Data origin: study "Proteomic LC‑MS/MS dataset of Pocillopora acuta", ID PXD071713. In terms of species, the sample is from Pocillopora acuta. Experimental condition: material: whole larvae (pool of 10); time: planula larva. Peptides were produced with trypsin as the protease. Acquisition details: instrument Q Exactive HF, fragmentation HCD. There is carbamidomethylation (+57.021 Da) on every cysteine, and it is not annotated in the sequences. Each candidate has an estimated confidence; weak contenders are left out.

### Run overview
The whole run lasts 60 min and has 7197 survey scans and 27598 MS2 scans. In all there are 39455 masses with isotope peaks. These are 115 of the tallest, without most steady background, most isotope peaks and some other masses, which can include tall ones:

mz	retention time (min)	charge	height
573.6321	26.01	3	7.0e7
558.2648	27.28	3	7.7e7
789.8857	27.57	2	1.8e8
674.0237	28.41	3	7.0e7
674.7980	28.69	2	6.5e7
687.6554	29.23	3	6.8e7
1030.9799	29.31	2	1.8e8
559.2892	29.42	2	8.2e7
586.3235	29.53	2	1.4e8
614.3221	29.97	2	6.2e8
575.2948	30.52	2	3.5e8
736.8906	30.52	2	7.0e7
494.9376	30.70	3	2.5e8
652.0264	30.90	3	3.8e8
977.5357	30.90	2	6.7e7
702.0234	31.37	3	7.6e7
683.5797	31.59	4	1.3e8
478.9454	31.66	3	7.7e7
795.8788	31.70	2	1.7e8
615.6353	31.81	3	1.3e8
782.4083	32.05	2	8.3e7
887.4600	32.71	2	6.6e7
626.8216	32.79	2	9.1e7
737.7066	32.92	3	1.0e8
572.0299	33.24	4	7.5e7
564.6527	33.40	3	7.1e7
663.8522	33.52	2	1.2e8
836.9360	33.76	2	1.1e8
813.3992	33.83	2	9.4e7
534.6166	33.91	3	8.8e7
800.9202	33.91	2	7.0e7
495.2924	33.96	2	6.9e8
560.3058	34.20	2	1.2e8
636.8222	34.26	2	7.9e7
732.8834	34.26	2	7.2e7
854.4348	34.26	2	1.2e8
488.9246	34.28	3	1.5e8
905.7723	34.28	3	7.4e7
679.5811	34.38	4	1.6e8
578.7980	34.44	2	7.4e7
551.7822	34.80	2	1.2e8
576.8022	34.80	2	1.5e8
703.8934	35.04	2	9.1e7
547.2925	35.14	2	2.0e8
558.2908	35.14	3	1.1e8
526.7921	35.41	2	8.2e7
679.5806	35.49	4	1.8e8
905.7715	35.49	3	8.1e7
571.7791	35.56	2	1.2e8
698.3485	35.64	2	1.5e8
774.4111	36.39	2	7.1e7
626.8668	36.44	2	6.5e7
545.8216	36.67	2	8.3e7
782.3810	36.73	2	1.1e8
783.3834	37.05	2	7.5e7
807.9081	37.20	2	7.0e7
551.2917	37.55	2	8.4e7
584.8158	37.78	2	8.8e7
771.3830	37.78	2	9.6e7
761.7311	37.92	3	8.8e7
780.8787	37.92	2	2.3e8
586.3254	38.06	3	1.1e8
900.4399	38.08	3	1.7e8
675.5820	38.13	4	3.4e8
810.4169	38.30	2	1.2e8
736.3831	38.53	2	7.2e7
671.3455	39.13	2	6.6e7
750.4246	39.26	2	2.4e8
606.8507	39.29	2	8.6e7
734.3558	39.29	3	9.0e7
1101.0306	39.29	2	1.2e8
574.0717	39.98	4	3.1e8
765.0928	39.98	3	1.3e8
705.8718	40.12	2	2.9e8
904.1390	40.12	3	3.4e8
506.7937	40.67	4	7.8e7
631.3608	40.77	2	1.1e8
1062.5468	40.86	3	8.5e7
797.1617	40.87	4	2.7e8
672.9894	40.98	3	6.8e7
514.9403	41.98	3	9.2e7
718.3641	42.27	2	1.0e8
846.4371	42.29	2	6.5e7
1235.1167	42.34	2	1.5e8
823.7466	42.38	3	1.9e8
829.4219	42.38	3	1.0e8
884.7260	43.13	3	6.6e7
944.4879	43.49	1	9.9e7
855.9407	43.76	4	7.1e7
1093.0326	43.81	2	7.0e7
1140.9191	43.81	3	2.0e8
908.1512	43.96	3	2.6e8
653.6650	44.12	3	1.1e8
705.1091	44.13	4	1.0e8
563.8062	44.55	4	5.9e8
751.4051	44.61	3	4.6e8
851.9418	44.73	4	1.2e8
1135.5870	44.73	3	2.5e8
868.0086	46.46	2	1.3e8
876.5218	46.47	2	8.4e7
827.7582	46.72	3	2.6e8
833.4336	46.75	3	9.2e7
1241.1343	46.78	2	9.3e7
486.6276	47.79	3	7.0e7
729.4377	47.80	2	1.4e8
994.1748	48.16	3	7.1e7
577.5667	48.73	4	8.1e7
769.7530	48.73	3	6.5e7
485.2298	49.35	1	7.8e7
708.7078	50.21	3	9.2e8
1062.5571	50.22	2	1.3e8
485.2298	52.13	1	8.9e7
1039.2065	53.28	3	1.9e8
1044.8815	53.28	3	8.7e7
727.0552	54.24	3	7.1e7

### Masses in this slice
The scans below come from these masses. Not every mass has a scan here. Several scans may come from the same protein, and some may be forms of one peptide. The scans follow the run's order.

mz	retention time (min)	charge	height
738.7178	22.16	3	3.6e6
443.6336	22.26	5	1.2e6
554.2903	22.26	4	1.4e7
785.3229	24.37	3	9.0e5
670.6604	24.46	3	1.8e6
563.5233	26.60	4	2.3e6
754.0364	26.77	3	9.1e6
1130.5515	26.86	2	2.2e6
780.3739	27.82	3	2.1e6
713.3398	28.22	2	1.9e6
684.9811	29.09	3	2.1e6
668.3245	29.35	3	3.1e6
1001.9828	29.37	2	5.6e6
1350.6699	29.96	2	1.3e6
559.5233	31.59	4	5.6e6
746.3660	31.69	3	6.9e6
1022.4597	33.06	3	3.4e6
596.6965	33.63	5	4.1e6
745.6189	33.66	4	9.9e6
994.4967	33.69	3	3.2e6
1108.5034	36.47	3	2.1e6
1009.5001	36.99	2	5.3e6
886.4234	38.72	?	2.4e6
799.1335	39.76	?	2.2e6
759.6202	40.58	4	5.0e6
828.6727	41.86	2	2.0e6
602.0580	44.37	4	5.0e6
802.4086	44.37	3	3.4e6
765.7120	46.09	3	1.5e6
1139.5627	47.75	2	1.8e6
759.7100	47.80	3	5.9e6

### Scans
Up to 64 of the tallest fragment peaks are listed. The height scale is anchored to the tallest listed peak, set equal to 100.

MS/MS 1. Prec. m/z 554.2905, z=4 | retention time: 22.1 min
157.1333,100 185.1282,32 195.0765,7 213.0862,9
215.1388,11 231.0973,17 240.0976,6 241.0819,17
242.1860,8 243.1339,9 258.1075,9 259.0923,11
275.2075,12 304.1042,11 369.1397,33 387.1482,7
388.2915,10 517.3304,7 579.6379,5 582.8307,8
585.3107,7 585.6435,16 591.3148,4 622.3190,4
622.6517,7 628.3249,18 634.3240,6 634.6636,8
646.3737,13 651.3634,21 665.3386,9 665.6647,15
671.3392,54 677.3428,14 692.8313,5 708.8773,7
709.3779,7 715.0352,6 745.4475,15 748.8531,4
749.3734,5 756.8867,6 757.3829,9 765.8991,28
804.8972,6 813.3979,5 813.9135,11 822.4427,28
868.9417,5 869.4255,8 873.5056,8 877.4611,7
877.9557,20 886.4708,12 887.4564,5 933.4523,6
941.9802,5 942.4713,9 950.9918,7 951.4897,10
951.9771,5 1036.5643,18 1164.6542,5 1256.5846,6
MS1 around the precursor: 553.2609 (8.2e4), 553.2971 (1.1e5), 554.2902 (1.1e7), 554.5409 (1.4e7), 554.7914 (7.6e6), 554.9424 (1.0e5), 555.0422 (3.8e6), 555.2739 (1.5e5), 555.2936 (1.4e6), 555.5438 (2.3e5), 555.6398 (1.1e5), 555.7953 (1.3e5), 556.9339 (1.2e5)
Explained peaks:
275.2075  y2
388.2915  y3
517.3304  y4
646.3737  y5
745.4475  y6
873.5056  y7
1036.5643  y8
1164.6542  y9
582.8307  y9 2+
651.3634  y10 2+
708.8773  y11 2+
765.8991  y12 2+
822.4427  y13 2+
886.4708  y14 2+
591.3148  y14 3+
950.9918  y15 2+
634.3240  y15 3+
677.3428  y16 3+
715.0352  y17 3+
185.1282  b2
756.8867  y12-H2O 2+
757.3829  y12-NH3 2+
877.4611  y14-H2O 2+
877.9557  y14-NH3 2+
941.9802  y15-H2O 2+
942.4713  y15-NH3 2+
157.1333  a2
215.1388  int(LE-CO)
231.0973  int(EE-CO)
240.0976  int(EQ-H2O)
241.0819  int(EE-H2O)
242.1860  int(LK)
243.1339  int(LE)
258.1075  int(EQ)
259.0923  int(EE)
369.1397  int(EEQ-H2O)
387.1482  int(EEQ)
634.6636  y15 3+ iso1
709.3779  y11 2+ iso1
951.4897  y15 2+ iso1
Leading candidate: ALEEQLNDHKYQVEELKK
Match probability: 99%
From: Myosin motor domain-containing protein (pdam_00004233, A0A3M6UH47, Pocillopora damicornis)

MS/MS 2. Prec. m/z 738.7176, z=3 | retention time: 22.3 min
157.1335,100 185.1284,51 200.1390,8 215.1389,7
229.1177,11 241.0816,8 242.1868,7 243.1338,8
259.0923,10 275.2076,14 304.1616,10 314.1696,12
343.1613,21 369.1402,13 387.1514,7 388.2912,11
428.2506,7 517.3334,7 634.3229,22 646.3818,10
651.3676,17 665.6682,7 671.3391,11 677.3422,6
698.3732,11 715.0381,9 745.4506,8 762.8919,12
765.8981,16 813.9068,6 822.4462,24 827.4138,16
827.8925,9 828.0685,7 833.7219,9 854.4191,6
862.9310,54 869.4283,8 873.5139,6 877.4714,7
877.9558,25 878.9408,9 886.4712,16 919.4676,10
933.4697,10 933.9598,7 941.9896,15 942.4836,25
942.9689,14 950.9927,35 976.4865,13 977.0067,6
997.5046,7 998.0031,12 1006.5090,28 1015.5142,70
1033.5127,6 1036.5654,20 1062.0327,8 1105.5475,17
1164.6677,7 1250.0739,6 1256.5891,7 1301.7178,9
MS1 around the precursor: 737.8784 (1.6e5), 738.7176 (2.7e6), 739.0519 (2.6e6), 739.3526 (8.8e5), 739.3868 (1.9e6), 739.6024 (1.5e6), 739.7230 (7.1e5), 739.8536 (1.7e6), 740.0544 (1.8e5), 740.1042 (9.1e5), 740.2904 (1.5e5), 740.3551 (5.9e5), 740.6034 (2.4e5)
Same neutral mass as scan 1, at another charge and at about the same time. Recurring here: scan 1's y9, y10 2+, y12 2+, y13 2+, y14 2+, y15 2+, y16 3+ and y17 3+.
Explained peaks:
275.2076  y2
388.2912  y3
517.3334  y4
646.3818  y5
745.4506  y6
873.5139  y7
1036.5654  y8
1164.6677  y9
1301.7178  y10
651.3676  y10 2+
765.8981  y12 2+
822.4462  y13 2+
886.4712  y14 2+
950.9927  y15 2+
1015.5142  y16 2+
677.3422  y16 3+
715.0381  y17 3+
185.1284  b2
314.1696  b3
428.2506  y7-H2O 2+
877.4714  y14-H2O 2+
877.9558  y14-NH3 2+
941.9896  y15-H2O 2+
942.4836  y15-NH3 2+
1006.5090  y16-H2O 2+
157.1335  a2
215.1389  int(LE-CO)
229.1177  int(VE)
241.0816  int(EE-H2O)
242.1868  int(LK)
243.1338  int(LE)
259.0923  int(EE)
343.1613  int(LND)
369.1402  int(EEQ-H2O)
387.1514  int(EEQ)
Leading candidate: ALEEQLNDHKYQVEELKK
Match probability: 99%
From: Myosin motor domain-containing protein (pdam_00004233, A0A3M6UH47, Pocillopora damicornis)

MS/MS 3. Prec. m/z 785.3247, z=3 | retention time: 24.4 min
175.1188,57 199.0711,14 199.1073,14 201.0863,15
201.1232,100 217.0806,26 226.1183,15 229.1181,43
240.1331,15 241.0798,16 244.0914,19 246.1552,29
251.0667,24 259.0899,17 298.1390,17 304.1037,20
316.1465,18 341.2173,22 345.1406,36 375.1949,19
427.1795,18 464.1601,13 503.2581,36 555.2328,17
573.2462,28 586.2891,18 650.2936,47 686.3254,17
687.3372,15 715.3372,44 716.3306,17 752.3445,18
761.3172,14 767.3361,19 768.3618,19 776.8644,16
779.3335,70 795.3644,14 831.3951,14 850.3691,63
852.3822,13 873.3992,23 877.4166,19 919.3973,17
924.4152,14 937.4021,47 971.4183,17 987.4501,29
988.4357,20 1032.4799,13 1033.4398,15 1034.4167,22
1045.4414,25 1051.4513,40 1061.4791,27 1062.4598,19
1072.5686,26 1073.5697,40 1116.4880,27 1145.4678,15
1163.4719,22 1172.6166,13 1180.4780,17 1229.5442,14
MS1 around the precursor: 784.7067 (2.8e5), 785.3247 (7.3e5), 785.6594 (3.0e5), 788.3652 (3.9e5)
Explained peaks:
175.1188  y1
246.1552  y2
375.1949  y3
503.2581  y4
650.2936  y5
779.3335  y6
850.3691  y7
937.4021  y8
1051.4513  y9
1180.4780  y10
229.1181  b2
316.1465  b3
573.2462  b5
686.3254  b6
1045.4414  b9
586.2891  y5-CH4SO
715.3372  y6-CH4SO
761.3172  y6-H2O
873.3992  y8-CH4SO
919.3973  y8-H2O
987.4501  y9-CH4SO
1033.4398  y9-H2O
1034.4167  y9-NH3
1116.4880  y10-CH4SO
1163.4719  y10-NH3
298.1390  b3-H2O
427.1795  b4-H2O
555.2328  b5-H2O
201.1232  a2
199.0711  int(SE-H2O)
201.0863  int(AE)
217.0806  int(SE)
241.0798  int(EE-H2O)
244.0914  int(EN)
259.0899  int(EE)
345.1406  int(SEQ)
Leading candidate: DLSEQLDDEEENSAEM[Oxidation]QEAR
Match probability: 99%
From: Myosin motor domain-containing protein (pdam_00004233, A0A3M6UH47, Pocillopora damicornis)

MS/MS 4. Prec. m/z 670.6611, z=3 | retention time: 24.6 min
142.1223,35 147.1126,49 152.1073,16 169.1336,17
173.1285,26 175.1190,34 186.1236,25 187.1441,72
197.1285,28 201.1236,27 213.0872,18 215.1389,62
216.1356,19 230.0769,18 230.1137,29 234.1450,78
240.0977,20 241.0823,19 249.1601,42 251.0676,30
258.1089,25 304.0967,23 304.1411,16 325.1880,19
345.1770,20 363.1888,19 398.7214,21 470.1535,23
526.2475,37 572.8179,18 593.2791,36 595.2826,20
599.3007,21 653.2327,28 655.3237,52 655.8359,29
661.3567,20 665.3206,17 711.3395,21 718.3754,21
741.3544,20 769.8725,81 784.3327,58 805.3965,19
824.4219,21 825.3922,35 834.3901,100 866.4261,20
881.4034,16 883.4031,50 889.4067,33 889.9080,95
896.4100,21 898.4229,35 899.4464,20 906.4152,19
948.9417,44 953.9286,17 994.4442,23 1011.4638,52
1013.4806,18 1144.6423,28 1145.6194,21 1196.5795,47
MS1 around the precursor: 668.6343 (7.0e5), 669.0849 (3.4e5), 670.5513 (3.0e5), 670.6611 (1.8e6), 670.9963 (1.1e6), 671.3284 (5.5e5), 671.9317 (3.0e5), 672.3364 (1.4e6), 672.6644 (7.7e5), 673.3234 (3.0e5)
Explained peaks:
147.1126  y1
234.1450  y2
363.1888  y3
526.2475  y4
784.3327  y6
883.4031  y7
1011.4638  y8
1196.5795  y10
741.3544  y13 2+
769.8725  y14 2+
834.3901  y15 2+
898.4229  y16 2+
948.9417  y17 2+
215.1389  b2
216.1356  y2-H2O
345.1770  y3-H2O
994.4442  y8-NH3
825.3922  y15-H2O 2+
889.4067  y16-H2O 2+
889.9080  y16-NH3 2+
197.1285  b2-H2O
325.1880  b3-H2O
187.1441  a2
186.1236  int(GK)
230.0769  int(GGD)
230.1137  int(TQ)
240.0977  int(QE-H2O)
258.1089  int(QE)
Leading candidate: LTQEGGDLGKQVEEYESK
Match probability: 99%
From: Myosin motor domain-containing protein (pdam_00004233, A0A3M6UH47, Pocillopora damicornis)

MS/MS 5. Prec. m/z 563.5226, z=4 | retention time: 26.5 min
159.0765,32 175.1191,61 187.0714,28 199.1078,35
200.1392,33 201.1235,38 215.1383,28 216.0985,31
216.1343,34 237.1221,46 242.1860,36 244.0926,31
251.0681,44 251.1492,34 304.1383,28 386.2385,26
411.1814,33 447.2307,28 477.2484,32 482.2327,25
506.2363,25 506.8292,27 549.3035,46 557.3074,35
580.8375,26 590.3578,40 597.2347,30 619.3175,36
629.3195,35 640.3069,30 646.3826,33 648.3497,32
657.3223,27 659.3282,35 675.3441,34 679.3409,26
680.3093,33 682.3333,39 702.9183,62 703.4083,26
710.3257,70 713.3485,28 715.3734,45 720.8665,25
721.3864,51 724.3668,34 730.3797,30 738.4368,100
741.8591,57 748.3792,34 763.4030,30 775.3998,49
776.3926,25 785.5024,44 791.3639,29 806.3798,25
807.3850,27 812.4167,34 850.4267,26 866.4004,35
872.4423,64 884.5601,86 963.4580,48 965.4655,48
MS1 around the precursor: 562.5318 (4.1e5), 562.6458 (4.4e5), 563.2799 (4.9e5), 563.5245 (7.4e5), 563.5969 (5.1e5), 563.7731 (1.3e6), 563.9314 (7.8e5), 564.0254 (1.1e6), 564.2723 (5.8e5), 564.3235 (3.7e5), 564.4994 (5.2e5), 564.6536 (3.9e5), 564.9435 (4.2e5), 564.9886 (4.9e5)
Explained peaks:
590.3578  y5
721.3864  y6
850.4267  y7
965.4655  y8
200.1392  b2
659.3282  y11-H2O 2+
Leading candidate: AKQNQAM[Oxidation]QELQDEMDSLKK
Match probability: 90%
From: Myosin motor domain-containing protein (pdam_00004233, A0A3M6UH47, Pocillopora damicornis)

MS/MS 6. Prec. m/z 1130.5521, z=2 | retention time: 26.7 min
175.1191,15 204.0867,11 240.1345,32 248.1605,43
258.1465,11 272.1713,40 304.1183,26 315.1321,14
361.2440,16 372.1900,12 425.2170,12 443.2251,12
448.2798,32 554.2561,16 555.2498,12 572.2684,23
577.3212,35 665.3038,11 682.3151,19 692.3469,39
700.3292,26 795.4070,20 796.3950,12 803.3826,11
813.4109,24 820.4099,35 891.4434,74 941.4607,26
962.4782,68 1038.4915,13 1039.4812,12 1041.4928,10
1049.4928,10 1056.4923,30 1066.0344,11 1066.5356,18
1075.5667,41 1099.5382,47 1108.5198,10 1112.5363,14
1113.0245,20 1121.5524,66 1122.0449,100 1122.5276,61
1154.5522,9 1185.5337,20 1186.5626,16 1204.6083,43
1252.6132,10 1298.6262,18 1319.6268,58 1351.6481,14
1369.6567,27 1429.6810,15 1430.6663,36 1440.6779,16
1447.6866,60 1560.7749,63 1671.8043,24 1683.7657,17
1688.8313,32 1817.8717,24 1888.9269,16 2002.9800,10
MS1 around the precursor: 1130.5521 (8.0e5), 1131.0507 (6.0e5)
Explained peaks:
248.1605  y2
361.2440  y3
448.2798  y4
577.3212  y5
692.3469  y6
820.4099  y7
891.4434  y8
962.4782  y9
1075.5667  y10
1204.6083  y11
1319.6268  y12
1447.6866  y13
1560.7749  y14
1688.8313  y15
1817.8717  y16
1888.9269  y17
2002.9800  y18
1066.0344  y19 2+
258.1465  b2
372.1900  b3
443.2251  b4
572.2684  b5
700.3292  b6
813.4109  b7
941.4607  b8
1056.4923  b9
1185.5337  b10
1298.6262  b11
1369.6567  b12
1440.6779  b13
1683.7657  b15
803.3826  y7-NH3
1429.6810  y13-H2O
1430.6663  y13-NH3
1671.8043  y15-NH3
240.1345  b2-H2O
425.2170  b4-H2O
554.2561  b5-H2O
555.2498  b5-NH3
682.3151  b6-H2O
795.4070  b7-H2O
796.3950  b7-NH3
1038.4915  b9-H2O
1039.4812  b9-NH3
1351.6481  b12-H2O
1121.5524  prec-H2O 2+
1122.0449  prec-NH3 2+
315.1321  int(NAE)
1066.5356  y19 2+ iso1
Leading candidate: EKNAEQLQDELAAQDESITK
Match probability: 99%
From: Myosin motor domain-containing protein (pdam_00004233, A0A3M6UH47, Pocillopora damicornis)

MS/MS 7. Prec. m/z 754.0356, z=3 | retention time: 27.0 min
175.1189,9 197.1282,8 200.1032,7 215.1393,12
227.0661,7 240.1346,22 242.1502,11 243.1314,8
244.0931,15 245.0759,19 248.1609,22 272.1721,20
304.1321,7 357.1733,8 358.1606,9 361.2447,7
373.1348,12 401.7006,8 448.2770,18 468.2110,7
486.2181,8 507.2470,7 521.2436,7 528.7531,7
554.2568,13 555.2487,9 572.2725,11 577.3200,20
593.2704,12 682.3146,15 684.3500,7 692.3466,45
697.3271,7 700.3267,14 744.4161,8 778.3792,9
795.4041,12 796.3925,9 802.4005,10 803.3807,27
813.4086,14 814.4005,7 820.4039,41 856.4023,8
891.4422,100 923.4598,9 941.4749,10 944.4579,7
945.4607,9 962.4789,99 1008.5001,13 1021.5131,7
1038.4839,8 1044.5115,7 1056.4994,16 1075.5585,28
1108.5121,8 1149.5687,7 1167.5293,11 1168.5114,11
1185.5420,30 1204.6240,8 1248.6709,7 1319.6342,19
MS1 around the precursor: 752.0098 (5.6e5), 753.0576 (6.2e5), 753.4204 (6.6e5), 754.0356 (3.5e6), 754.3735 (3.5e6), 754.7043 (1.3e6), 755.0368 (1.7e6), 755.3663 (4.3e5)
Same neutral mass as scan 6, in a different charge state and at about the same time. Shared peaks include scan 6's y4, y5, y6, y7, y8, y9, y10 and y12.
Explained peaks:
248.1609  y2
361.2447  y3
448.2770  y4
577.3200  y5
692.3466  y6
820.4039  y7
891.4422  y8
962.4789  y9
1075.5585  y10
1319.6342  y12
572.2725  b5
700.3267  b6
813.4086  b7
941.4749  b8
1056.4994  b9
528.7531  b9 2+
1185.5420  b10
593.2704  b10 2+
802.4005  y7-H2O
803.3807  y7-NH3
401.7006  y7-H2O 2+
944.4579  y9-H2O
945.4607  y9-NH3
240.1346  b2-H2O
554.2568  b5-H2O
555.2487  b5-NH3
682.3146  b6-H2O
795.4041  b7-H2O
796.3925  b7-NH3
923.4598  b8-H2O
1038.4839  b9-H2O
1167.5293  b10-H2O
1168.5114  b10-NH3
197.1282  int(IT-H2O)
200.1032  int(AQ)
215.1393  int(IT)
227.0661  int(DE-H2O)
242.1502  int(QL)
244.0931  int(QD)
245.0759  int(DE)
358.1606  int(DEL)
373.1348  int(QDE)
486.2181  int(LQDE)
Leading candidate: EKNAEQLQDELAAQDESITK
Match probability: 99%
From: Myosin motor domain-containing protein (pdam_00004233, A0A3M6UH47, Pocillopora damicornis)

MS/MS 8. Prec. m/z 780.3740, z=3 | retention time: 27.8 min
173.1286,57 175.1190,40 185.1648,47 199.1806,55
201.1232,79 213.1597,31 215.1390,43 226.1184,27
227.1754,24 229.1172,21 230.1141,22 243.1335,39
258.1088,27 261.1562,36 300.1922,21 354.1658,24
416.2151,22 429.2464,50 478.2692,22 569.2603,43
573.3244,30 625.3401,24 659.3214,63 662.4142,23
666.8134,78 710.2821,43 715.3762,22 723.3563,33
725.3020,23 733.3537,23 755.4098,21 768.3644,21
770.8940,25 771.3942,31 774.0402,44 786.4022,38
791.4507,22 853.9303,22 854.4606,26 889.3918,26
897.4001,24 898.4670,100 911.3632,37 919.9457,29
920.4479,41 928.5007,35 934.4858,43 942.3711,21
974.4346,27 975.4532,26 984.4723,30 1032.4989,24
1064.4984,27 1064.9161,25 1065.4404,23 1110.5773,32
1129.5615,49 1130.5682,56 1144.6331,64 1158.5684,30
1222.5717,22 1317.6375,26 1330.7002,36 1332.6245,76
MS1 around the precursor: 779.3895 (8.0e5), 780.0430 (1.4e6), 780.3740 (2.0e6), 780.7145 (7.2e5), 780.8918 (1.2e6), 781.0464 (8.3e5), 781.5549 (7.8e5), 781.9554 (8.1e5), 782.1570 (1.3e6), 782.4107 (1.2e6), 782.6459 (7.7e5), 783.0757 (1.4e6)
Explained peaks:
261.1562  y2
625.3401  y5
919.9457  y15 2+
258.1088  b2
984.4723  b8
733.3537  y12-NH3 2+
853.9303  y14-NH3 2+
975.4532  y16-H2O 2+
1032.4989  y17-NH3 2+
354.1658  b3-NH3
725.3020  b6-H2O
974.4346  b16-NH3 2+
230.1141  a2
774.0402  prec-H2O 3+
920.4479  y15 2+ iso1
Leading candidate: QELEDQLQEEEDKVNHLNK selected as M+1
Match probability: 30%
Alternatives: Q[Deamidated]ELEDQLQEEEDKVNHLNK - 5%; another sequence or form - 65%
A deamidated peptide is hard to tell from a heavier isotope of the unmodified one.
From: Myosin motor domain-containing protein (pdam_00004233, A0A3M6UH47, Pocillopora damicornis), if the peptide is right

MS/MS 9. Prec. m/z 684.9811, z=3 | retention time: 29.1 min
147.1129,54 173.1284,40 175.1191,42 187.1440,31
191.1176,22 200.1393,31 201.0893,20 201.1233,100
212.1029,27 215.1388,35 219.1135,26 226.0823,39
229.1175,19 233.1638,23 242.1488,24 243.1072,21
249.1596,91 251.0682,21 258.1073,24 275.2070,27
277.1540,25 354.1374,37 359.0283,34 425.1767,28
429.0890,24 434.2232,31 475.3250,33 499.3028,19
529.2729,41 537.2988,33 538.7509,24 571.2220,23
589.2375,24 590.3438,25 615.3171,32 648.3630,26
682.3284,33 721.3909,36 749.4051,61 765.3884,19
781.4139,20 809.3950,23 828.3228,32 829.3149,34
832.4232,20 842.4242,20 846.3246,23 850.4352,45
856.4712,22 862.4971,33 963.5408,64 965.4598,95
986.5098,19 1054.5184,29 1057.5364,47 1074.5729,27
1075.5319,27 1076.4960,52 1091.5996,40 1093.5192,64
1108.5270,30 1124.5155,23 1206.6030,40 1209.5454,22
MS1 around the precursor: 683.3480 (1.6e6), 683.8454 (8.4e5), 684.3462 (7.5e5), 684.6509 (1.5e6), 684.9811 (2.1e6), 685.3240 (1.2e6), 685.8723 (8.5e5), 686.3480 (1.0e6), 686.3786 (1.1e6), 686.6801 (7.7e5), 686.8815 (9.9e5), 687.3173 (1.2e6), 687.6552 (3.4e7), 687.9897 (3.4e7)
Explained peaks:
147.1129  y1
275.2070  y2
475.3250  y4
590.3438  y5
721.3909  y6
850.4352  y7
965.4598  y8
1093.5192  y9
1206.6030  y10
243.1072  b2
589.2375  b5
832.4232  y7-H2O
1076.4960  y9-NH3
538.7509  y9-NH3 2+
226.0823  b2-NH3
354.1374  b3-NH3
425.1767  b4-NH3
571.2220  b5-H2O
828.3228  b7-H2O
829.3149  b7-NH3
Leading candidate: QNQAM[Oxidation]QELQDEMDSLKK selected as M+1
Match probability: 95%
Alternatives: QNQAM[Oxidation]Q[Deamidated]ELQDEMDSLKK - 5%
A deamidated peptide is hard to tell from a heavier isotope of the unmodified one.
From: Myosin motor domain-containing protein (pdam_00004233, A0A3M6UH47, Pocillopora damicornis)

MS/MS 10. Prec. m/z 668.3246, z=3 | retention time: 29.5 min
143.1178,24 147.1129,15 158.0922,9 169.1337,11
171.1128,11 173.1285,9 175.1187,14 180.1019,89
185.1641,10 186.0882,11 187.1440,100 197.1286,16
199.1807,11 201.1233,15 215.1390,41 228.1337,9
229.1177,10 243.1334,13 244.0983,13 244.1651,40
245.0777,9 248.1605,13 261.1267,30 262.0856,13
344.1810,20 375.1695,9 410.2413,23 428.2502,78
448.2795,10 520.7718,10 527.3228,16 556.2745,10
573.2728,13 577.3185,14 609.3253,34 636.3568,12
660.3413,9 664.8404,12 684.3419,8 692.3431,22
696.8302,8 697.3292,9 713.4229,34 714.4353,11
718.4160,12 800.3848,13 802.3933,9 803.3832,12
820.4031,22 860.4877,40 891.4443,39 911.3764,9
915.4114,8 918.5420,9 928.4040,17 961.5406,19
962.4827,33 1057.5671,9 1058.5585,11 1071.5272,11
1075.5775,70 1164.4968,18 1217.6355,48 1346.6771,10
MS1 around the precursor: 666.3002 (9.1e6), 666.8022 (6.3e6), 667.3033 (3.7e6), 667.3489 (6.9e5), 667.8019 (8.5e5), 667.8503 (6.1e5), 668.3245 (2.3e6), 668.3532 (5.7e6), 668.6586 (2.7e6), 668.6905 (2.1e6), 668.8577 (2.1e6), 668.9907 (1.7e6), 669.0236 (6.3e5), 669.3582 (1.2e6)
Relative to scan 7, the neutral mass is about 257.13 Da lighter. Shared peaks include scan 7's y2, y4, y5, y6, y7, y8, y9 and y10. Shifted by that mass: that scan's b7 to 556.2745 (b5 here), b8 to 684.3419 (b6 here), b10 to 928.4040 (b8 here).
Explained peaks:
147.1129  y1
248.1605  y2
448.2795  y4
577.3185  y5
692.3431  y6
820.4031  y7
891.4443  y8
962.4827  y9
1075.5775  y10
186.0882  b2
556.2745  b5
684.3419  b6
928.4040  b8
802.3933  y7-H2O
803.3832  y7-NH3
1057.5671  y10-H2O
911.3764  b8-NH3
158.0922  a2
Leading candidate: NAEQLQDELAAQDESITK
Match probability: 99%
From: Myosin motor domain-containing protein (pdam_00004233, A0A3M6UH47, Pocillopora damicornis)
Likely interfering peptide: IM[Oxidation]NTFSVVPSPK/2 at m/z 668.35, with y2 244.1651, b2 261.1267, b3 375.1695, y4 428.2502, y5 527.3228, y7 713.4229, y8 860.4877, y9 961.5406

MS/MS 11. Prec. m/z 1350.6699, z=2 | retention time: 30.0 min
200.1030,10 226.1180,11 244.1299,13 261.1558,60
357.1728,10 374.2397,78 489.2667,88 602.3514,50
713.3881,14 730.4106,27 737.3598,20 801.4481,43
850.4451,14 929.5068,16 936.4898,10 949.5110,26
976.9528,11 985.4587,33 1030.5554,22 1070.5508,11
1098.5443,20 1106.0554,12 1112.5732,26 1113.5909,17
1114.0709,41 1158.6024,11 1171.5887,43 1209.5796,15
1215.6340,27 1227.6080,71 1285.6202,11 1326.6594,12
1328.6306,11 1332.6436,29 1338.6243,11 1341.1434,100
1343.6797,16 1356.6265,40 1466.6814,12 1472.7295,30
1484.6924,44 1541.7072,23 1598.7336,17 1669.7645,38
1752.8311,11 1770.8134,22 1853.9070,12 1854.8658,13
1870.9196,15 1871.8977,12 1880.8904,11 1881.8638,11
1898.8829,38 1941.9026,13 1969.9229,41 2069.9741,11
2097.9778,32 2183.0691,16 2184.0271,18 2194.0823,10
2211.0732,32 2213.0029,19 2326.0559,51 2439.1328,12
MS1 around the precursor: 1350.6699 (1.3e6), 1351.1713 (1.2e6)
Explained peaks:
261.1558  y2
374.2397  y3
489.2667  y4
602.3514  y5
730.4106  y6
801.4481  y7
929.5068  y8
1030.5554  y9
1158.6024  y11
1215.6340  y12
1343.6797  y13
1472.7295  y14
1114.0709  y20 2+
1171.5887  y21 2+
985.4587  b8
1098.5443  b9
1356.6265  b11
1484.6924  b12
1541.7072  b13
1598.7336  b14
1669.7645  b15
1770.8134  b16
1898.8829  b17
1969.9229  b18
2097.9778  b19
2211.0732  b20
2326.0559  b21
244.1299  y2-NH3
713.3881  y6-NH3
1326.6594  y13-NH3
1209.5796  b10-H2O
1338.6243  b11-H2O
1466.6814  b12-H2O
1881.8638  b17-NH3
976.9528  b18-NH3 2+
1070.5508  a9
1328.6306  a11
2069.9741  a19
2183.0691  a20
1341.1434  prec-H2O 2+
200.1030  int(QA)
Leading candidate: ELDDLNERLEEQGGATQAQIDLNK selected as M+1
Match probability: 99%
From: Myosin motor domain-containing protein (pdam_00004233, A0A3M6UH47, Pocillopora damicornis)

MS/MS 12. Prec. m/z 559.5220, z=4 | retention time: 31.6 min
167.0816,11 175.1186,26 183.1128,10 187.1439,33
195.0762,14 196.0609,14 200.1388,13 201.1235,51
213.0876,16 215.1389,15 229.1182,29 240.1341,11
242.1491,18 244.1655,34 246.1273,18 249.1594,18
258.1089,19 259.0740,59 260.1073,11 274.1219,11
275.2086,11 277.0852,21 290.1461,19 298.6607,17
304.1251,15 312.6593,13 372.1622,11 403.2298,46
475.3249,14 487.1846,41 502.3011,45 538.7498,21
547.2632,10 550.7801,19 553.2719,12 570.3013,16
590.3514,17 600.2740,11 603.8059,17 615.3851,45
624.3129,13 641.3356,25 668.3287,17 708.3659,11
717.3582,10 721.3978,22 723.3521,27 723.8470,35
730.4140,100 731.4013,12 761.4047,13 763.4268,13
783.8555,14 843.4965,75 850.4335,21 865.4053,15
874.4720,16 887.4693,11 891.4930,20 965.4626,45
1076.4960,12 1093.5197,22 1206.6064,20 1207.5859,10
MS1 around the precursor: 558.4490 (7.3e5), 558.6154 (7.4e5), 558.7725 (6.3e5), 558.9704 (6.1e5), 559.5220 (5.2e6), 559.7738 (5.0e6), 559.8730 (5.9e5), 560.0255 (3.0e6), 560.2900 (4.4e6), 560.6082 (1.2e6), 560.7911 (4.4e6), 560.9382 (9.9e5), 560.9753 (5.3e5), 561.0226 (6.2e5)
Compared with scan 5, this peptide measures about 16.00 Da lighter. Shared peaks include that scan's b2, y5, y6, y7 and y8.
Explained peaks:
275.2086  y2
475.3249  y4
590.3514  y5
721.3978  y6
850.4335  y7
965.4626  y8
1093.5197  y9
547.2632  y9 2+
1206.6064  y10
603.8059  y10 2+
668.3287  y11 2+
200.1388  b2
570.3013  b5
641.3356  b6
1076.4960  y9-NH3
538.7498  y9-NH3 2+
723.3521  y12-H2O 2+
723.8470  y12-NH3 2+
183.1128  b2-NH3
553.2719  b5-NH3
624.3129  b6-NH3
312.6593  b6-NH3 2+
Leading candidate: AKQNQAMQELQDEMDSLKK
Match probability: 99%
From: Myosin motor domain-containing protein (pdam_00004233, A0A3M6UH47, Pocillopora damicornis)
Likely interfering peptide: EM[Oxidation]IDLVLDR/2 at m/z 560.29, with y1 175.1186, b2 277.0852, y2 290.1461, y3 403.2298, y4 502.3011, y5 615.3851, y6 730.4140, y7 843.4965

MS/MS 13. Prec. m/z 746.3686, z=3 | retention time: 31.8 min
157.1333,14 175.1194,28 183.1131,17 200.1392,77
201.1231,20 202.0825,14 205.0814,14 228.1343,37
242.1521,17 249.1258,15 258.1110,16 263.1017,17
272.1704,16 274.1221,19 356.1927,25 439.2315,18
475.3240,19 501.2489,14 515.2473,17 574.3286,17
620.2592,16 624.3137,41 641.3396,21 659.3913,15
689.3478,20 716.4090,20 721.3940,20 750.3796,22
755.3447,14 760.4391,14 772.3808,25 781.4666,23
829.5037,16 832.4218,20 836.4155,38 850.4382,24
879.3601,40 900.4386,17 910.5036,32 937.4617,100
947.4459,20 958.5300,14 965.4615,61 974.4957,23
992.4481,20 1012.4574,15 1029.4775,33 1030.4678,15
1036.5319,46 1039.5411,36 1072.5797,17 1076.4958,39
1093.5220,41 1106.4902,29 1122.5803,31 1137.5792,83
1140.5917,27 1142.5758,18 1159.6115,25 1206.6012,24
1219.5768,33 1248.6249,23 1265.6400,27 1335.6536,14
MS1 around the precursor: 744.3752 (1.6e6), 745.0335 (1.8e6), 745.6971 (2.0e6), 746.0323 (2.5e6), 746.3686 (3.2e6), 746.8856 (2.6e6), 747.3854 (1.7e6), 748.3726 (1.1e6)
Explained peaks:
475.3240  y4
721.3940  y6
850.4382  y7
965.4615  y8
1093.5220  y9
1206.6012  y10
1335.6536  y11
200.1392  b2
641.3396  b6
772.3808  b7
900.4386  b8
1029.4775  b9
515.2473  b9 2+
1142.5758  b10
832.4218  y7-H2O
947.4459  y8-H2O
1076.4958  y9-NH3
183.1131  b2-NH3
624.3137  b6-NH3
755.3447  b7-NH3
1012.4574  b9-NH3
Leading candidate: AKQNQAMQELQDEMDSLKK selected as M+2
Match probability: 99%
From: Myosin motor domain-containing protein (pdam_00004233, A0A3M6UH47, Pocillopora damicornis)

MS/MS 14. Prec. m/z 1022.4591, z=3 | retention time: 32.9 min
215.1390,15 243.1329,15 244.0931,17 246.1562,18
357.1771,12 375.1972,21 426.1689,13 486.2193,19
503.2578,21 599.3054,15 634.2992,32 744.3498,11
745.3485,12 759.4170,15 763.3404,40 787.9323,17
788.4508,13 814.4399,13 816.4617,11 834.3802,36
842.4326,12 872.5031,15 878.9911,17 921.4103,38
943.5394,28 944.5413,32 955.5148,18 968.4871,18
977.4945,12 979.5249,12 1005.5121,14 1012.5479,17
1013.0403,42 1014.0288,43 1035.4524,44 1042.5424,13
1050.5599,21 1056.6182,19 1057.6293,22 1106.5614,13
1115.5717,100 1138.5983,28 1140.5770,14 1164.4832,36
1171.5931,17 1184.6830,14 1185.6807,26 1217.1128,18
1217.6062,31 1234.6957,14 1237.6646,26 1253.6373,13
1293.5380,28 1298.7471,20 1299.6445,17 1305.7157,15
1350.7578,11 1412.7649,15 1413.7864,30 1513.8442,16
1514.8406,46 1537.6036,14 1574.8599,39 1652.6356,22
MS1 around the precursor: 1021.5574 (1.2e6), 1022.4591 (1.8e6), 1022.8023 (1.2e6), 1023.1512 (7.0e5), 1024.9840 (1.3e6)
Explained peaks:
246.1562  y2
375.1972  y3
503.2578  y4
634.2992  y5
763.3404  y6
834.3802  y7
921.4103  y8
1035.4524  y9
1293.5380  y11
1537.6036  y13
1652.6356  y14
243.1329  b2
486.2193  b4
599.3054  b5
842.4326  b7
955.5148  b8
1042.5424  b9
1171.5931  b10
1299.6445  b11
215.1390  a2
357.1771  int(DQI)
Leading candidate: LEDQIKDLSEQLDDEEENSAEMQEAR selected as M+1
Match probability: 99%
From: Myosin motor domain-containing protein (pdam_00004233, A0A3M6UH47, Pocillopora damicornis)

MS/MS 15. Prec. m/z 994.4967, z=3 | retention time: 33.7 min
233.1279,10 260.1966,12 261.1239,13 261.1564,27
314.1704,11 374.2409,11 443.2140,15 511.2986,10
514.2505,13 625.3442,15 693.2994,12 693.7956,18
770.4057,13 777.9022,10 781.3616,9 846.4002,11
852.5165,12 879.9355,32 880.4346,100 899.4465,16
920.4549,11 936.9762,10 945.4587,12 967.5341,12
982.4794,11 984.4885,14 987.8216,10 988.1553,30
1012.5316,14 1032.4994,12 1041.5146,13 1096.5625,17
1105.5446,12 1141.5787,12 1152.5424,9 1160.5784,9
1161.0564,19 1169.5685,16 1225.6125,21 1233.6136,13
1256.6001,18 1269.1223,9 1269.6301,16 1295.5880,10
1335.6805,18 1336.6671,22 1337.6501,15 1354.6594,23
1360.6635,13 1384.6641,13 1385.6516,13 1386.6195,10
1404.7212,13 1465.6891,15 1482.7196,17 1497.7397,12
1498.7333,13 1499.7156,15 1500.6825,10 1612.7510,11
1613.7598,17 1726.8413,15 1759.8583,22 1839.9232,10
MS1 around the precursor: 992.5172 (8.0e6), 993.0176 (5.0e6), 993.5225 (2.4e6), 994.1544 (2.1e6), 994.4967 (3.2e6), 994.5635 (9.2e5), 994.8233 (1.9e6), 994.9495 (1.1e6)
Explained peaks:
261.1564  y2
374.2409  y3
511.2986  y4
625.3442  y5
852.5165  y7
967.5341  y8
1096.5625  y9
1225.6125  y10
1354.6594  y11
1482.7196  y12
1105.5446  y18 2+
1169.5685  y19 2+
1233.6136  y20 2+
1269.1223  y21 2+
314.1704  b3
443.2140  b4
514.2505  b5
770.4057  b7
899.4465  b8
1012.5316  b9
1141.5787  b10
1256.6001  b11
1384.6641  b12
1497.7397  b13
1336.6671  y11-H2O
1337.6501  y11-NH3
1465.6891  y12-NH3
1032.4994  y17-NH3 2+
1161.0564  y19-NH3 2+
987.8216  prec-H2O 3+
988.1553  prec-NH3 3+
1269.6301  y21 2+ iso1
1498.7333  b13 iso1
Leading candidate: ALEEAKQELEDQLQEEEDKVNHLNK selected as M+2
Match probability: 99%
From: Myosin motor domain-containing protein (pdam_00004233, A0A3M6UH47, Pocillopora damicornis)

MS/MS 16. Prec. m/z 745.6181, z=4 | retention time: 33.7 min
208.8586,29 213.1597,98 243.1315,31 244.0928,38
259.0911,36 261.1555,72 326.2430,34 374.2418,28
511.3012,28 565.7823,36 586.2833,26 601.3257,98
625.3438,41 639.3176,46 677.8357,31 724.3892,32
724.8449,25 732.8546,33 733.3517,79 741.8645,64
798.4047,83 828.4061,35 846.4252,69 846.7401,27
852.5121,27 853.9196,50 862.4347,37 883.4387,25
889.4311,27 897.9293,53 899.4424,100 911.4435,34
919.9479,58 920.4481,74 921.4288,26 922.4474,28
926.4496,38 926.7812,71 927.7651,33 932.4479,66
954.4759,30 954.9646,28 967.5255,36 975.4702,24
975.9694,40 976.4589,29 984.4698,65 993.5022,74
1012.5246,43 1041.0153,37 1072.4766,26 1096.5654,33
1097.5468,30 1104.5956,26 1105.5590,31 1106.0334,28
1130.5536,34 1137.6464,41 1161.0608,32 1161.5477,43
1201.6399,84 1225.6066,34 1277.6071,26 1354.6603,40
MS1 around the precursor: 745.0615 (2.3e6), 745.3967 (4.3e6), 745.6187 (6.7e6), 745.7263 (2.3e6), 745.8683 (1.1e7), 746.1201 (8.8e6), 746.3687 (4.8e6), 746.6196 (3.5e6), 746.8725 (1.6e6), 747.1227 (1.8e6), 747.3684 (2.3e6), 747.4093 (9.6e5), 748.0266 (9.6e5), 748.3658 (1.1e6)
Explained peaks:
261.1555  y2
374.2418  y3
511.3012  y4
625.3438  y5
852.5121  y7
967.5255  y8
1096.5654  y9
1225.6066  y10
1354.6603  y11
677.8357  y11 2+
741.8645  y12 2+
798.4047  y13 2+
862.4347  y14 2+
919.9479  y15 2+
984.4698  y16 2+
1041.0153  y17 2+
846.4252  y21 3+
889.4311  y22 3+
932.4479  y23 3+
899.4424  b8
1012.5246  b9
732.8546  y12-H2O 2+
733.3517  y12-NH3 2+
853.9196  y14-NH3 2+
911.4435  y15-NH3 2+
975.4702  y16-H2O 2+
975.9694  y16-NH3 2+
1161.0608  y19-NH3 2+
244.0928  int(DQ)
259.0911  int(EE)
920.4481  y15 2+ iso1
Leading candidate: ALEEAKQELEDQLQEEEDKVNHLNK
Match probability: 99%
From: Myosin motor domain-containing protein (pdam_00004233, A0A3M6UH47, Pocillopora damicornis)

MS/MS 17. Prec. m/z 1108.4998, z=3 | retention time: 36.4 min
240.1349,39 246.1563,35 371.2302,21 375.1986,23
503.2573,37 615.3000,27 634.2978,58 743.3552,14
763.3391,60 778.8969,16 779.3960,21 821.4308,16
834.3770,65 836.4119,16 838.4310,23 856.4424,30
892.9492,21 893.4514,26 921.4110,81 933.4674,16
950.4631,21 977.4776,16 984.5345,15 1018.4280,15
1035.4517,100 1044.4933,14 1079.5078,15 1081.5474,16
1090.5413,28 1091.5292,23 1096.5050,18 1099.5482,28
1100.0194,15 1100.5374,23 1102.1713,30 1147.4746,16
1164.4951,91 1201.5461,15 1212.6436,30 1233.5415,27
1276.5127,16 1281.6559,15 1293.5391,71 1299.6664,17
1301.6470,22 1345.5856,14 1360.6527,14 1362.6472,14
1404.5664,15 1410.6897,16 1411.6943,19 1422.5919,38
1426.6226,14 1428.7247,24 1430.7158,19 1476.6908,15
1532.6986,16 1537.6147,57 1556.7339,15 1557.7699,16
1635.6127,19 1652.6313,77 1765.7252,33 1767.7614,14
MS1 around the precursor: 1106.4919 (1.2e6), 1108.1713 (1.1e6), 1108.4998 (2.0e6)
Explained peaks:
246.1563  y2
375.1986  y3
503.2573  y4
634.2978  y5
763.3391  y6
834.3770  y7
921.4110  y8
1035.4517  y9
1164.4951  y10
1293.5391  y11
1422.5919  y12
1537.6147  y13
1652.6313  y14
1765.7252  y15
1233.5415  y21 2+
1532.6986  y26 2+
371.2302  b3
615.3000  b5
743.3552  b6
856.4424  b7
984.5345  b8
1212.6436  b10
1299.6664  b11
1428.7247  b12
778.8969  b13 2+
892.9492  b15 2+
950.4631  b16 2+
1079.5078  b18 2+
1018.4280  y9-NH3
1147.4746  y10-NH3
1276.5127  y11-NH3
1404.5664  y12-H2O
1635.6127  y14-NH3
1345.5856  y23-NH3 2+
240.1349  b2-H2O
838.4310  b7-H2O
1081.5474  b9-H2O
1281.6559  b11-H2O
1411.6943  b12-NH3
1102.1713  prec-NH3 3+
779.3960  b13 2+ iso1
893.4514  b15 2+ iso1
Leading candidate: EKLEDQIKDLSEQLDDEEENSAEMQEAR selected as M+2
Match probability: 99%
From: Myosin motor domain-containing protein (pdam_00004233, A0A3M6UH47, Pocillopora damicornis)

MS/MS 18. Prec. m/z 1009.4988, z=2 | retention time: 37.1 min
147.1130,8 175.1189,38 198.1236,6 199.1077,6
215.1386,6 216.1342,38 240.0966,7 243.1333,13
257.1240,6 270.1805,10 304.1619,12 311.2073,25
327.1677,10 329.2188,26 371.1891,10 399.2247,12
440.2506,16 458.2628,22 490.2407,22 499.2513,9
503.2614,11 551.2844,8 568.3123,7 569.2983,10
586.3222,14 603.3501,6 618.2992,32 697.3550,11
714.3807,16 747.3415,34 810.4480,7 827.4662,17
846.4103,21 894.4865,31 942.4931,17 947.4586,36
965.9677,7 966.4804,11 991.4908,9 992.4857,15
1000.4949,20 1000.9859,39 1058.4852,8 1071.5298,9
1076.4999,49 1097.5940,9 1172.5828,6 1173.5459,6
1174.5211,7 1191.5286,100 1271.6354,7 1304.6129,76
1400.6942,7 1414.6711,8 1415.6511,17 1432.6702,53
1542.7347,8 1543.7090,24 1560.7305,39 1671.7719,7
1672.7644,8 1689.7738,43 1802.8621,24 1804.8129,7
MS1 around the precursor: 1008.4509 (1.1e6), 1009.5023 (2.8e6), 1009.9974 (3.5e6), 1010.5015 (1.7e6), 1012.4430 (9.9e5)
Explained peaks:
175.1189  y1
304.1619  y2
490.2407  y3
618.2992  y4
747.3415  y5
846.4103  y6
947.4586  y7
1076.4999  y8
1191.5286  y9
1304.6129  y10
1432.6702  y11
1560.7305  y12
1689.7738  y13
1802.8621  y14
216.1342  b2
329.2188  b3
458.2628  b4
586.3222  b5
714.3807  b6
827.4662  b7
942.4931  b8
1071.5298  b9
1172.5828  b10
1400.6942  b12
1058.4852  y8-H2O
1414.6711  y11-H2O
1415.6511  y11-NH3
1543.7090  y12-NH3
1671.7719  y13-H2O
198.1236  b2-H2O
199.1077  b2-NH3
311.2073  b3-H2O
440.2506  b4-H2O
568.3123  b5-H2O
569.2983  b5-NH3
697.3550  b6-NH3
1000.4949  prec-H2O 2+
1000.9859  prec-NH3 2+
215.1386  int(LE-CO)
243.1333  int(LE)
257.1240  int(QQ)
499.2513  int(LEQQ)
1672.7644  y13-H2O iso1
Leading candidate: SKLEQQIDETVEQWER
Match probability: 99%
From: Myosin motor domain-containing protein (pdam_00004233, A0A3M6UH47, Pocillopora damicornis)

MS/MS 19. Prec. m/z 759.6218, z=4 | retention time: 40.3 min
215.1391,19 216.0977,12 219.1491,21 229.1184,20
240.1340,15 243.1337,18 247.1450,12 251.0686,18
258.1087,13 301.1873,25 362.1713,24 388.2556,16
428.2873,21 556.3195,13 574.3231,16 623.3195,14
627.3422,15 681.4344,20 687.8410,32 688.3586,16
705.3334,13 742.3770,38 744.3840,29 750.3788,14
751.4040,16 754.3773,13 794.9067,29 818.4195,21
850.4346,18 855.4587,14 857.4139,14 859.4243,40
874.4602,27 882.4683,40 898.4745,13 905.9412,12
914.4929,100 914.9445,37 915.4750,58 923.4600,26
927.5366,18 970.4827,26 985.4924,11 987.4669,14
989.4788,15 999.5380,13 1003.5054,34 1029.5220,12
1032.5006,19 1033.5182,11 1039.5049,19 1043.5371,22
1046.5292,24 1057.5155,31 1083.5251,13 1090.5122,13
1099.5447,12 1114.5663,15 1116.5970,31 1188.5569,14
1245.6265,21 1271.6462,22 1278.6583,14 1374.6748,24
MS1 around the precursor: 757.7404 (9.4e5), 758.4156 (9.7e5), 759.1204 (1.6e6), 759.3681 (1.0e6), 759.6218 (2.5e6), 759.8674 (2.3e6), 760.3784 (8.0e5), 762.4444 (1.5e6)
Explained peaks:
388.2556  y3
574.3231  y5
874.4602  y8
1003.5054  y9
1116.5970  y10
1245.6265  y11
623.3195  y11 2+
1374.6748  y12
687.8410  y12 2+
744.3840  y13 2+
794.9067  y14 2+
859.4243  y15 2+
923.4600  y16 2+
1032.5006  y18 2+
627.3422  b6
742.3770  b7
855.4587  b8
970.4827  b9
1057.5155  b10
1188.5569  b11
985.4924  y9-H2O
914.9445  y16-NH3 2+
1039.5049  b10-H2O
1029.5220  a10
215.1391  int(TI)
229.1184  int(DL)
243.1337  int(IE)
258.1087  int(QE)
Leading candidate: LKNAEADLDSMQETIEELEDGKADLQK selected as M+2
Match probability: 99%
From: Myosin motor domain-containing protein (pdam_00004233, A0A3M6UH47, Pocillopora damicornis)

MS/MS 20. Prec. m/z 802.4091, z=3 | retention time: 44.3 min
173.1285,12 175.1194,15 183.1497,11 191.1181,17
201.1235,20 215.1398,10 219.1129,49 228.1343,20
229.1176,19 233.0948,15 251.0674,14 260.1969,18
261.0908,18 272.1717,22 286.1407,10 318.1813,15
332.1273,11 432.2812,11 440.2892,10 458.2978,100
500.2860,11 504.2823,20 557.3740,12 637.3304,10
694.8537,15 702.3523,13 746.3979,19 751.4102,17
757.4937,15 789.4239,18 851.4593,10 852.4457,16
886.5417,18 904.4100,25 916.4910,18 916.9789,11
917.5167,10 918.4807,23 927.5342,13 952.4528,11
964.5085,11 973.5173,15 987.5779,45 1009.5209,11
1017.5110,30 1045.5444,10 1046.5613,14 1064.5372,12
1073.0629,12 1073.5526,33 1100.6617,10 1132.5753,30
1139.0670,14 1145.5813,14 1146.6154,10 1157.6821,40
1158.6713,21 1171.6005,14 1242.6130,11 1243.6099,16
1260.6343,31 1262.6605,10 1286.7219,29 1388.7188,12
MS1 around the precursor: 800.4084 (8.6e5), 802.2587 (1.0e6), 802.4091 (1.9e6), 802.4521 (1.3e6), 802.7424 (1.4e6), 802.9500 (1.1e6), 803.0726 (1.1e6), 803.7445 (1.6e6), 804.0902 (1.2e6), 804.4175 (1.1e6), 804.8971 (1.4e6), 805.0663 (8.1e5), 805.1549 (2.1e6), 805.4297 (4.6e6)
Explained peaks:
260.1969  y2
432.2812  y4
789.4239  y7
918.4807  y8
1132.5753  y10
1260.6343  y11
1388.7188  y12
751.4102  y13 2+
852.4457  y15 2+
973.5173  y17 2+
1073.5526  y19 2+
1139.0670  y20 2+
702.3523  b6
904.4100  b8
1017.5110  b9
1145.5813  b10
637.3304  b11 2+
694.8537  b12 2+
1242.6130  y11-H2O
1243.6099  y11-NH3
964.5085  y17-H2O 2+
1064.5372  y19-H2O 2+
332.1273  int(MEA)
Leading candidate: KMEAEISDLKQDVEDLETALK
Match probability: 99%
From: Myosin motor domain-containing protein (pdam_00004233, A0A3M6UH47, Pocillopora damicornis)

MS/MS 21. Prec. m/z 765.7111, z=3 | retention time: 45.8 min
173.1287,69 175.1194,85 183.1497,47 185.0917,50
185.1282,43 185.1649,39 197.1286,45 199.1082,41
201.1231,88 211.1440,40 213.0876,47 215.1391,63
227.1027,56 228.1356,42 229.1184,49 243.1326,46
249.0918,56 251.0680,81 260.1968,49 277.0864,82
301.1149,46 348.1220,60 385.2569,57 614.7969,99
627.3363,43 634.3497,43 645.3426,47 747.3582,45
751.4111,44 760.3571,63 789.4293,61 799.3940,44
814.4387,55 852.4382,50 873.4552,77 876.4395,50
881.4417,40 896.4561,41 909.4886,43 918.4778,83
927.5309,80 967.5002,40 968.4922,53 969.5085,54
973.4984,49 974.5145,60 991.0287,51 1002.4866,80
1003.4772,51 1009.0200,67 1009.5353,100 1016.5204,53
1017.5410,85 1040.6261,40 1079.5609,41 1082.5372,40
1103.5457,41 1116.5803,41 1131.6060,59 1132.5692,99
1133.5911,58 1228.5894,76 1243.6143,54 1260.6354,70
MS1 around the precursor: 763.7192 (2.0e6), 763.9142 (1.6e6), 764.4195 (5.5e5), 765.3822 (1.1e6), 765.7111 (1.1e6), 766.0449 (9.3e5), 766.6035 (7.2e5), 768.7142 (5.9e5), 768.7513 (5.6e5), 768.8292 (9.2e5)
Explained peaks:
260.1968  y2
789.4293  y7
918.4778  y8
1017.5410  y9
1132.5692  y10
1260.6354  y11
751.4111  y13 2+
852.4382  y15 2+
973.4984  y17 2+
1009.0200  y18 2+
277.0864  b2
348.1220  b3
1243.6143  y11-NH3
213.0876  b2-CH4SO
249.0918  a2
Leading candidate: M[Oxidation]EAEISDLKQDVEDLETALK selected as M+2
Match probability: 99%
From: Myosin motor domain-containing protein (pdam_00004233, A0A3M6UH47, Pocillopora damicornis)

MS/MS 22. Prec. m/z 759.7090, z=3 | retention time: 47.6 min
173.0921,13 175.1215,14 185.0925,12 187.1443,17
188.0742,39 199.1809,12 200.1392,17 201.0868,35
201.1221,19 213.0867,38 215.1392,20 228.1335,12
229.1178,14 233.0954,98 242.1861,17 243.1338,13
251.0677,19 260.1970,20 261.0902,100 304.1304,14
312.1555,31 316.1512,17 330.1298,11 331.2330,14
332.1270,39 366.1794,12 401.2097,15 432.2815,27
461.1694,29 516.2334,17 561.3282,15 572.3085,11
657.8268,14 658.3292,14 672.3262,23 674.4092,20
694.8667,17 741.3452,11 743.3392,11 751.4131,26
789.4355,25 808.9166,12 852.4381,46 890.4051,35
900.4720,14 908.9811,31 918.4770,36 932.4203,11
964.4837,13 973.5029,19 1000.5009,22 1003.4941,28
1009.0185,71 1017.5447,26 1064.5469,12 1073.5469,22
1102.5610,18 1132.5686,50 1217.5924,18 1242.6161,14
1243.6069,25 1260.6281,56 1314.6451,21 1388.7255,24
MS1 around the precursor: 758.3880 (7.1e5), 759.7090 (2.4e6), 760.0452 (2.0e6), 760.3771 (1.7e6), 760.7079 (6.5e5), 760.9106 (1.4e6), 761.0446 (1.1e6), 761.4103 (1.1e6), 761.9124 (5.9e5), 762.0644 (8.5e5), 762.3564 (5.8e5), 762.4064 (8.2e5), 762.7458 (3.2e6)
Relative to scan 20, this peptide measures about 128.10 Da lighter. Shared peaks include that scan's y8, y10, y11, y12, y13 2+, y15 2+, y17 2+ and y19 2+.
Explained peaks:
260.1970  y2
331.2330  y3
432.2815  y4
561.3282  y5
674.4092  y6
789.4355  y7
918.4770  y8
1017.5447  y9
1132.5686  y10
1260.6281  y11
1388.7255  y12
694.8667  y12 2+
751.4131  y13 2+
808.9166  y14 2+
852.4381  y15 2+
908.9811  y16 2+
973.5029  y17 2+
1009.0185  y18 2+
1073.5469  y19 2+
261.0902  b2
332.1270  b3
461.1694  b4
242.1861  y2-H2O
900.4720  y8-H2O
1242.6161  y11-H2O
1243.6069  y11-NH3
233.0954  a2
304.1304  a3
173.0921  int(TA)
201.0868  int(EA)
201.1221  int(IS)
215.1392  int(EI-CO)
229.1178  int(DL)
243.1338  int(EI)
316.1512  int(ISD)
330.1298  int(EAE)
Leading candidate: MEAEISDLKQDVEDLETALK
Match probability: 99%
From: Myosin motor domain-containing protein (pdam_00004233, A0A3M6UH47, Pocillopora damicornis)

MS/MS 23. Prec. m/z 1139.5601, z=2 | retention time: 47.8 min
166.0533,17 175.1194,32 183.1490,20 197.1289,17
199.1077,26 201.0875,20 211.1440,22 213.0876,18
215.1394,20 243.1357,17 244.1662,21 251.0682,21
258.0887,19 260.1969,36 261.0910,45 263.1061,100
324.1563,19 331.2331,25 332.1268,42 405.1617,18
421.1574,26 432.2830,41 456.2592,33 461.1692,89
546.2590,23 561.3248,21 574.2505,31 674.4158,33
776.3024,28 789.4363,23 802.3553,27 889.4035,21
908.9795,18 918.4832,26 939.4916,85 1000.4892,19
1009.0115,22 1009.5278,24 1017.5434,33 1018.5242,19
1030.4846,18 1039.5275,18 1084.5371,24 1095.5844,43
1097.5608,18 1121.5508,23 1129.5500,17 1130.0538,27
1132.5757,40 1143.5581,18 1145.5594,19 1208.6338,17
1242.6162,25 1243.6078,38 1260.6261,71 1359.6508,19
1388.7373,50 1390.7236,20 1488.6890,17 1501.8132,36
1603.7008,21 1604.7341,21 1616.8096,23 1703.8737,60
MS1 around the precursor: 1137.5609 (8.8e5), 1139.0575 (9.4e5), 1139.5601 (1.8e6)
Explained peaks:
260.1969  y2
331.2331  y3
432.2830  y4
561.3248  y5
674.4158  y6
789.4363  y7
918.4832  y8
1017.5434  y9
1132.5757  y10
1260.6261  y11
1388.7373  y12
1501.8132  y13
1616.8096  y14
1703.8737  y15
908.9795  y16 2+
1009.0115  y18 2+
261.0910  b2
332.1268  b3
461.1692  b4
574.2505  b5
776.3024  b7
889.4035  b8
1145.5594  b10
1359.6508  b12
1488.6890  b13
1603.7008  b14
802.3553  b14 2+
1242.6162  y11-H2O
1243.6078  y11-NH3
1000.4892  y18-NH3 2+
546.2590  a5
1130.0538  prec-H2O 2+
201.0875  int(EA)
215.1394  int(EI-CO)
243.1357  int(EI)
Leading candidate: MEAEISDLKQDVEDLETALK selected as M+1
Match probability: 99%
From: Myosin motor domain-containing protein (pdam_00004233, A0A3M6UH47, Pocillopora damicornis)

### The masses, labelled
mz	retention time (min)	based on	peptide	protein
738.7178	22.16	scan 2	ALEEQLNDHKYQVEELKK	Myosin motor domain-containing protein (A0A3M6UH47)
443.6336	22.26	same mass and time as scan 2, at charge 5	ALEEQLNDHKYQVEELKK	Myosin motor domain-containing protein (A0A3M6UH47)
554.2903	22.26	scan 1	ALEEQLNDHKYQVEELKK	Myosin motor domain-containing protein (A0A3M6UH47)
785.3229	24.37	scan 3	DLSEQLDDEEENSAEM[Oxidation]QEAR	Myosin motor domain-containing protein (A0A3M6UH47)
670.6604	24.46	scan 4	LTQEGGDLGKQVEEYESK	Myosin motor domain-containing protein (A0A3M6UH47)
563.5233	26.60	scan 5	AKQNQAM[Oxidation]QELQDEMDSLKK	Myosin motor domain-containing protein (A0A3M6UH47)
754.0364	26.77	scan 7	EKNAEQLQDELAAQDESITK	Myosin motor domain-containing protein (A0A3M6UH47)
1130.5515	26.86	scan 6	EKNAEQLQDELAAQDESITK	Myosin motor domain-containing protein (A0A3M6UH47)
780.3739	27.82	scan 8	QELEDQLQEEEDKVNHLNK selected as M+1 (only a guess)	Myosin motor domain-containing protein (A0A3M6UH47), if the peptide is right
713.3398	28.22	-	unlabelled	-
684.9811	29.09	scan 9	QNQAM[Oxidation]QELQDEMDSLKK selected as M+1	Myosin motor domain-containing protein (A0A3M6UH47)
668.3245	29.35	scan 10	NAEQLQDELAAQDESITK	Myosin motor domain-containing protein (A0A3M6UH47)
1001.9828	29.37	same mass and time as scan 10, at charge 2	NAEQLQDELAAQDESITK	Myosin motor domain-containing protein (A0A3M6UH47)
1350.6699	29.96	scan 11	ELDDLNERLEEQGGATQAQIDLNK selected as M+1	Myosin motor domain-containing protein (A0A3M6UH47)
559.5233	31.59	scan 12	AKQNQAMQELQDEMDSLKK	Myosin motor domain-containing protein (A0A3M6UH47)
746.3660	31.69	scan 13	AKQNQAMQELQDEMDSLKK selected as M+2	Myosin motor domain-containing protein (A0A3M6UH47)
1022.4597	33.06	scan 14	LEDQIKDLSEQLDDEEENSAEMQEAR selected as M+1	Myosin motor domain-containing protein (A0A3M6UH47)
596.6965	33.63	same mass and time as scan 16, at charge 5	ALEEAKQELEDQLQEEEDKVNHLNK	Myosin motor domain-containing protein (A0A3M6UH47)
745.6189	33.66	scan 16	ALEEAKQELEDQLQEEEDKVNHLNK	Myosin motor domain-containing protein (A0A3M6UH47)
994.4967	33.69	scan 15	ALEEAKQELEDQLQEEEDKVNHLNK selected as M+2	Myosin motor domain-containing protein (A0A3M6UH47)
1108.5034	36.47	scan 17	EKLEDQIKDLSEQLDDEEENSAEMQEAR selected as M+2	Myosin motor domain-containing protein (A0A3M6UH47)
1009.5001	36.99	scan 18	SKLEQQIDETVEQWER	Myosin motor domain-containing protein (A0A3M6UH47)
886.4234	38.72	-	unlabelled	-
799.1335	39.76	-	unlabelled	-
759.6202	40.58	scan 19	LKNAEADLDSMQETIEELEDGKADLQK selected as M+2	Myosin motor domain-containing protein (A0A3M6UH47)
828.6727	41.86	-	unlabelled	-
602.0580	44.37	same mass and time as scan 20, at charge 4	KMEAEISDLKQDVEDLETALK	Myosin motor domain-containing protein (A0A3M6UH47)
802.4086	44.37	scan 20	KMEAEISDLKQDVEDLETALK	Myosin motor domain-containing protein (A0A3M6UH47)
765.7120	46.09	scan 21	M[Oxidation]EAEISDLKQDVEDLETALK selected as M+2	Myosin motor domain-containing protein (A0A3M6UH47)
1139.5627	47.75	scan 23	MEAEISDLKQDVEDLETALK selected as M+1	Myosin motor domain-containing protein (A0A3M6UH47)
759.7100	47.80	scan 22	MEAEISDLKQDVEDLETALK	Myosin motor domain-containing protein (A0A3M6UH47)

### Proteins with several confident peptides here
- Scans 1, 2, 3, 4, 5, 6, 7, 9, 10, 11, 12, 13, 14, 15, 16, 17, 18, 19, 20, 21, 22 and 23: 15 peptides of Myosin motor domain-containing protein (pdam_00004233, A0A3M6UH47, Pocillopora damicornis). These scans cover residues 899-926, 928-948, 958-977, 984-1008, 1011-1026, 1128-1151, 1180-1198, 1237-1254, 1266-1283 and 1319-1345 of its 1980 residues. Scan 8 may belong here too.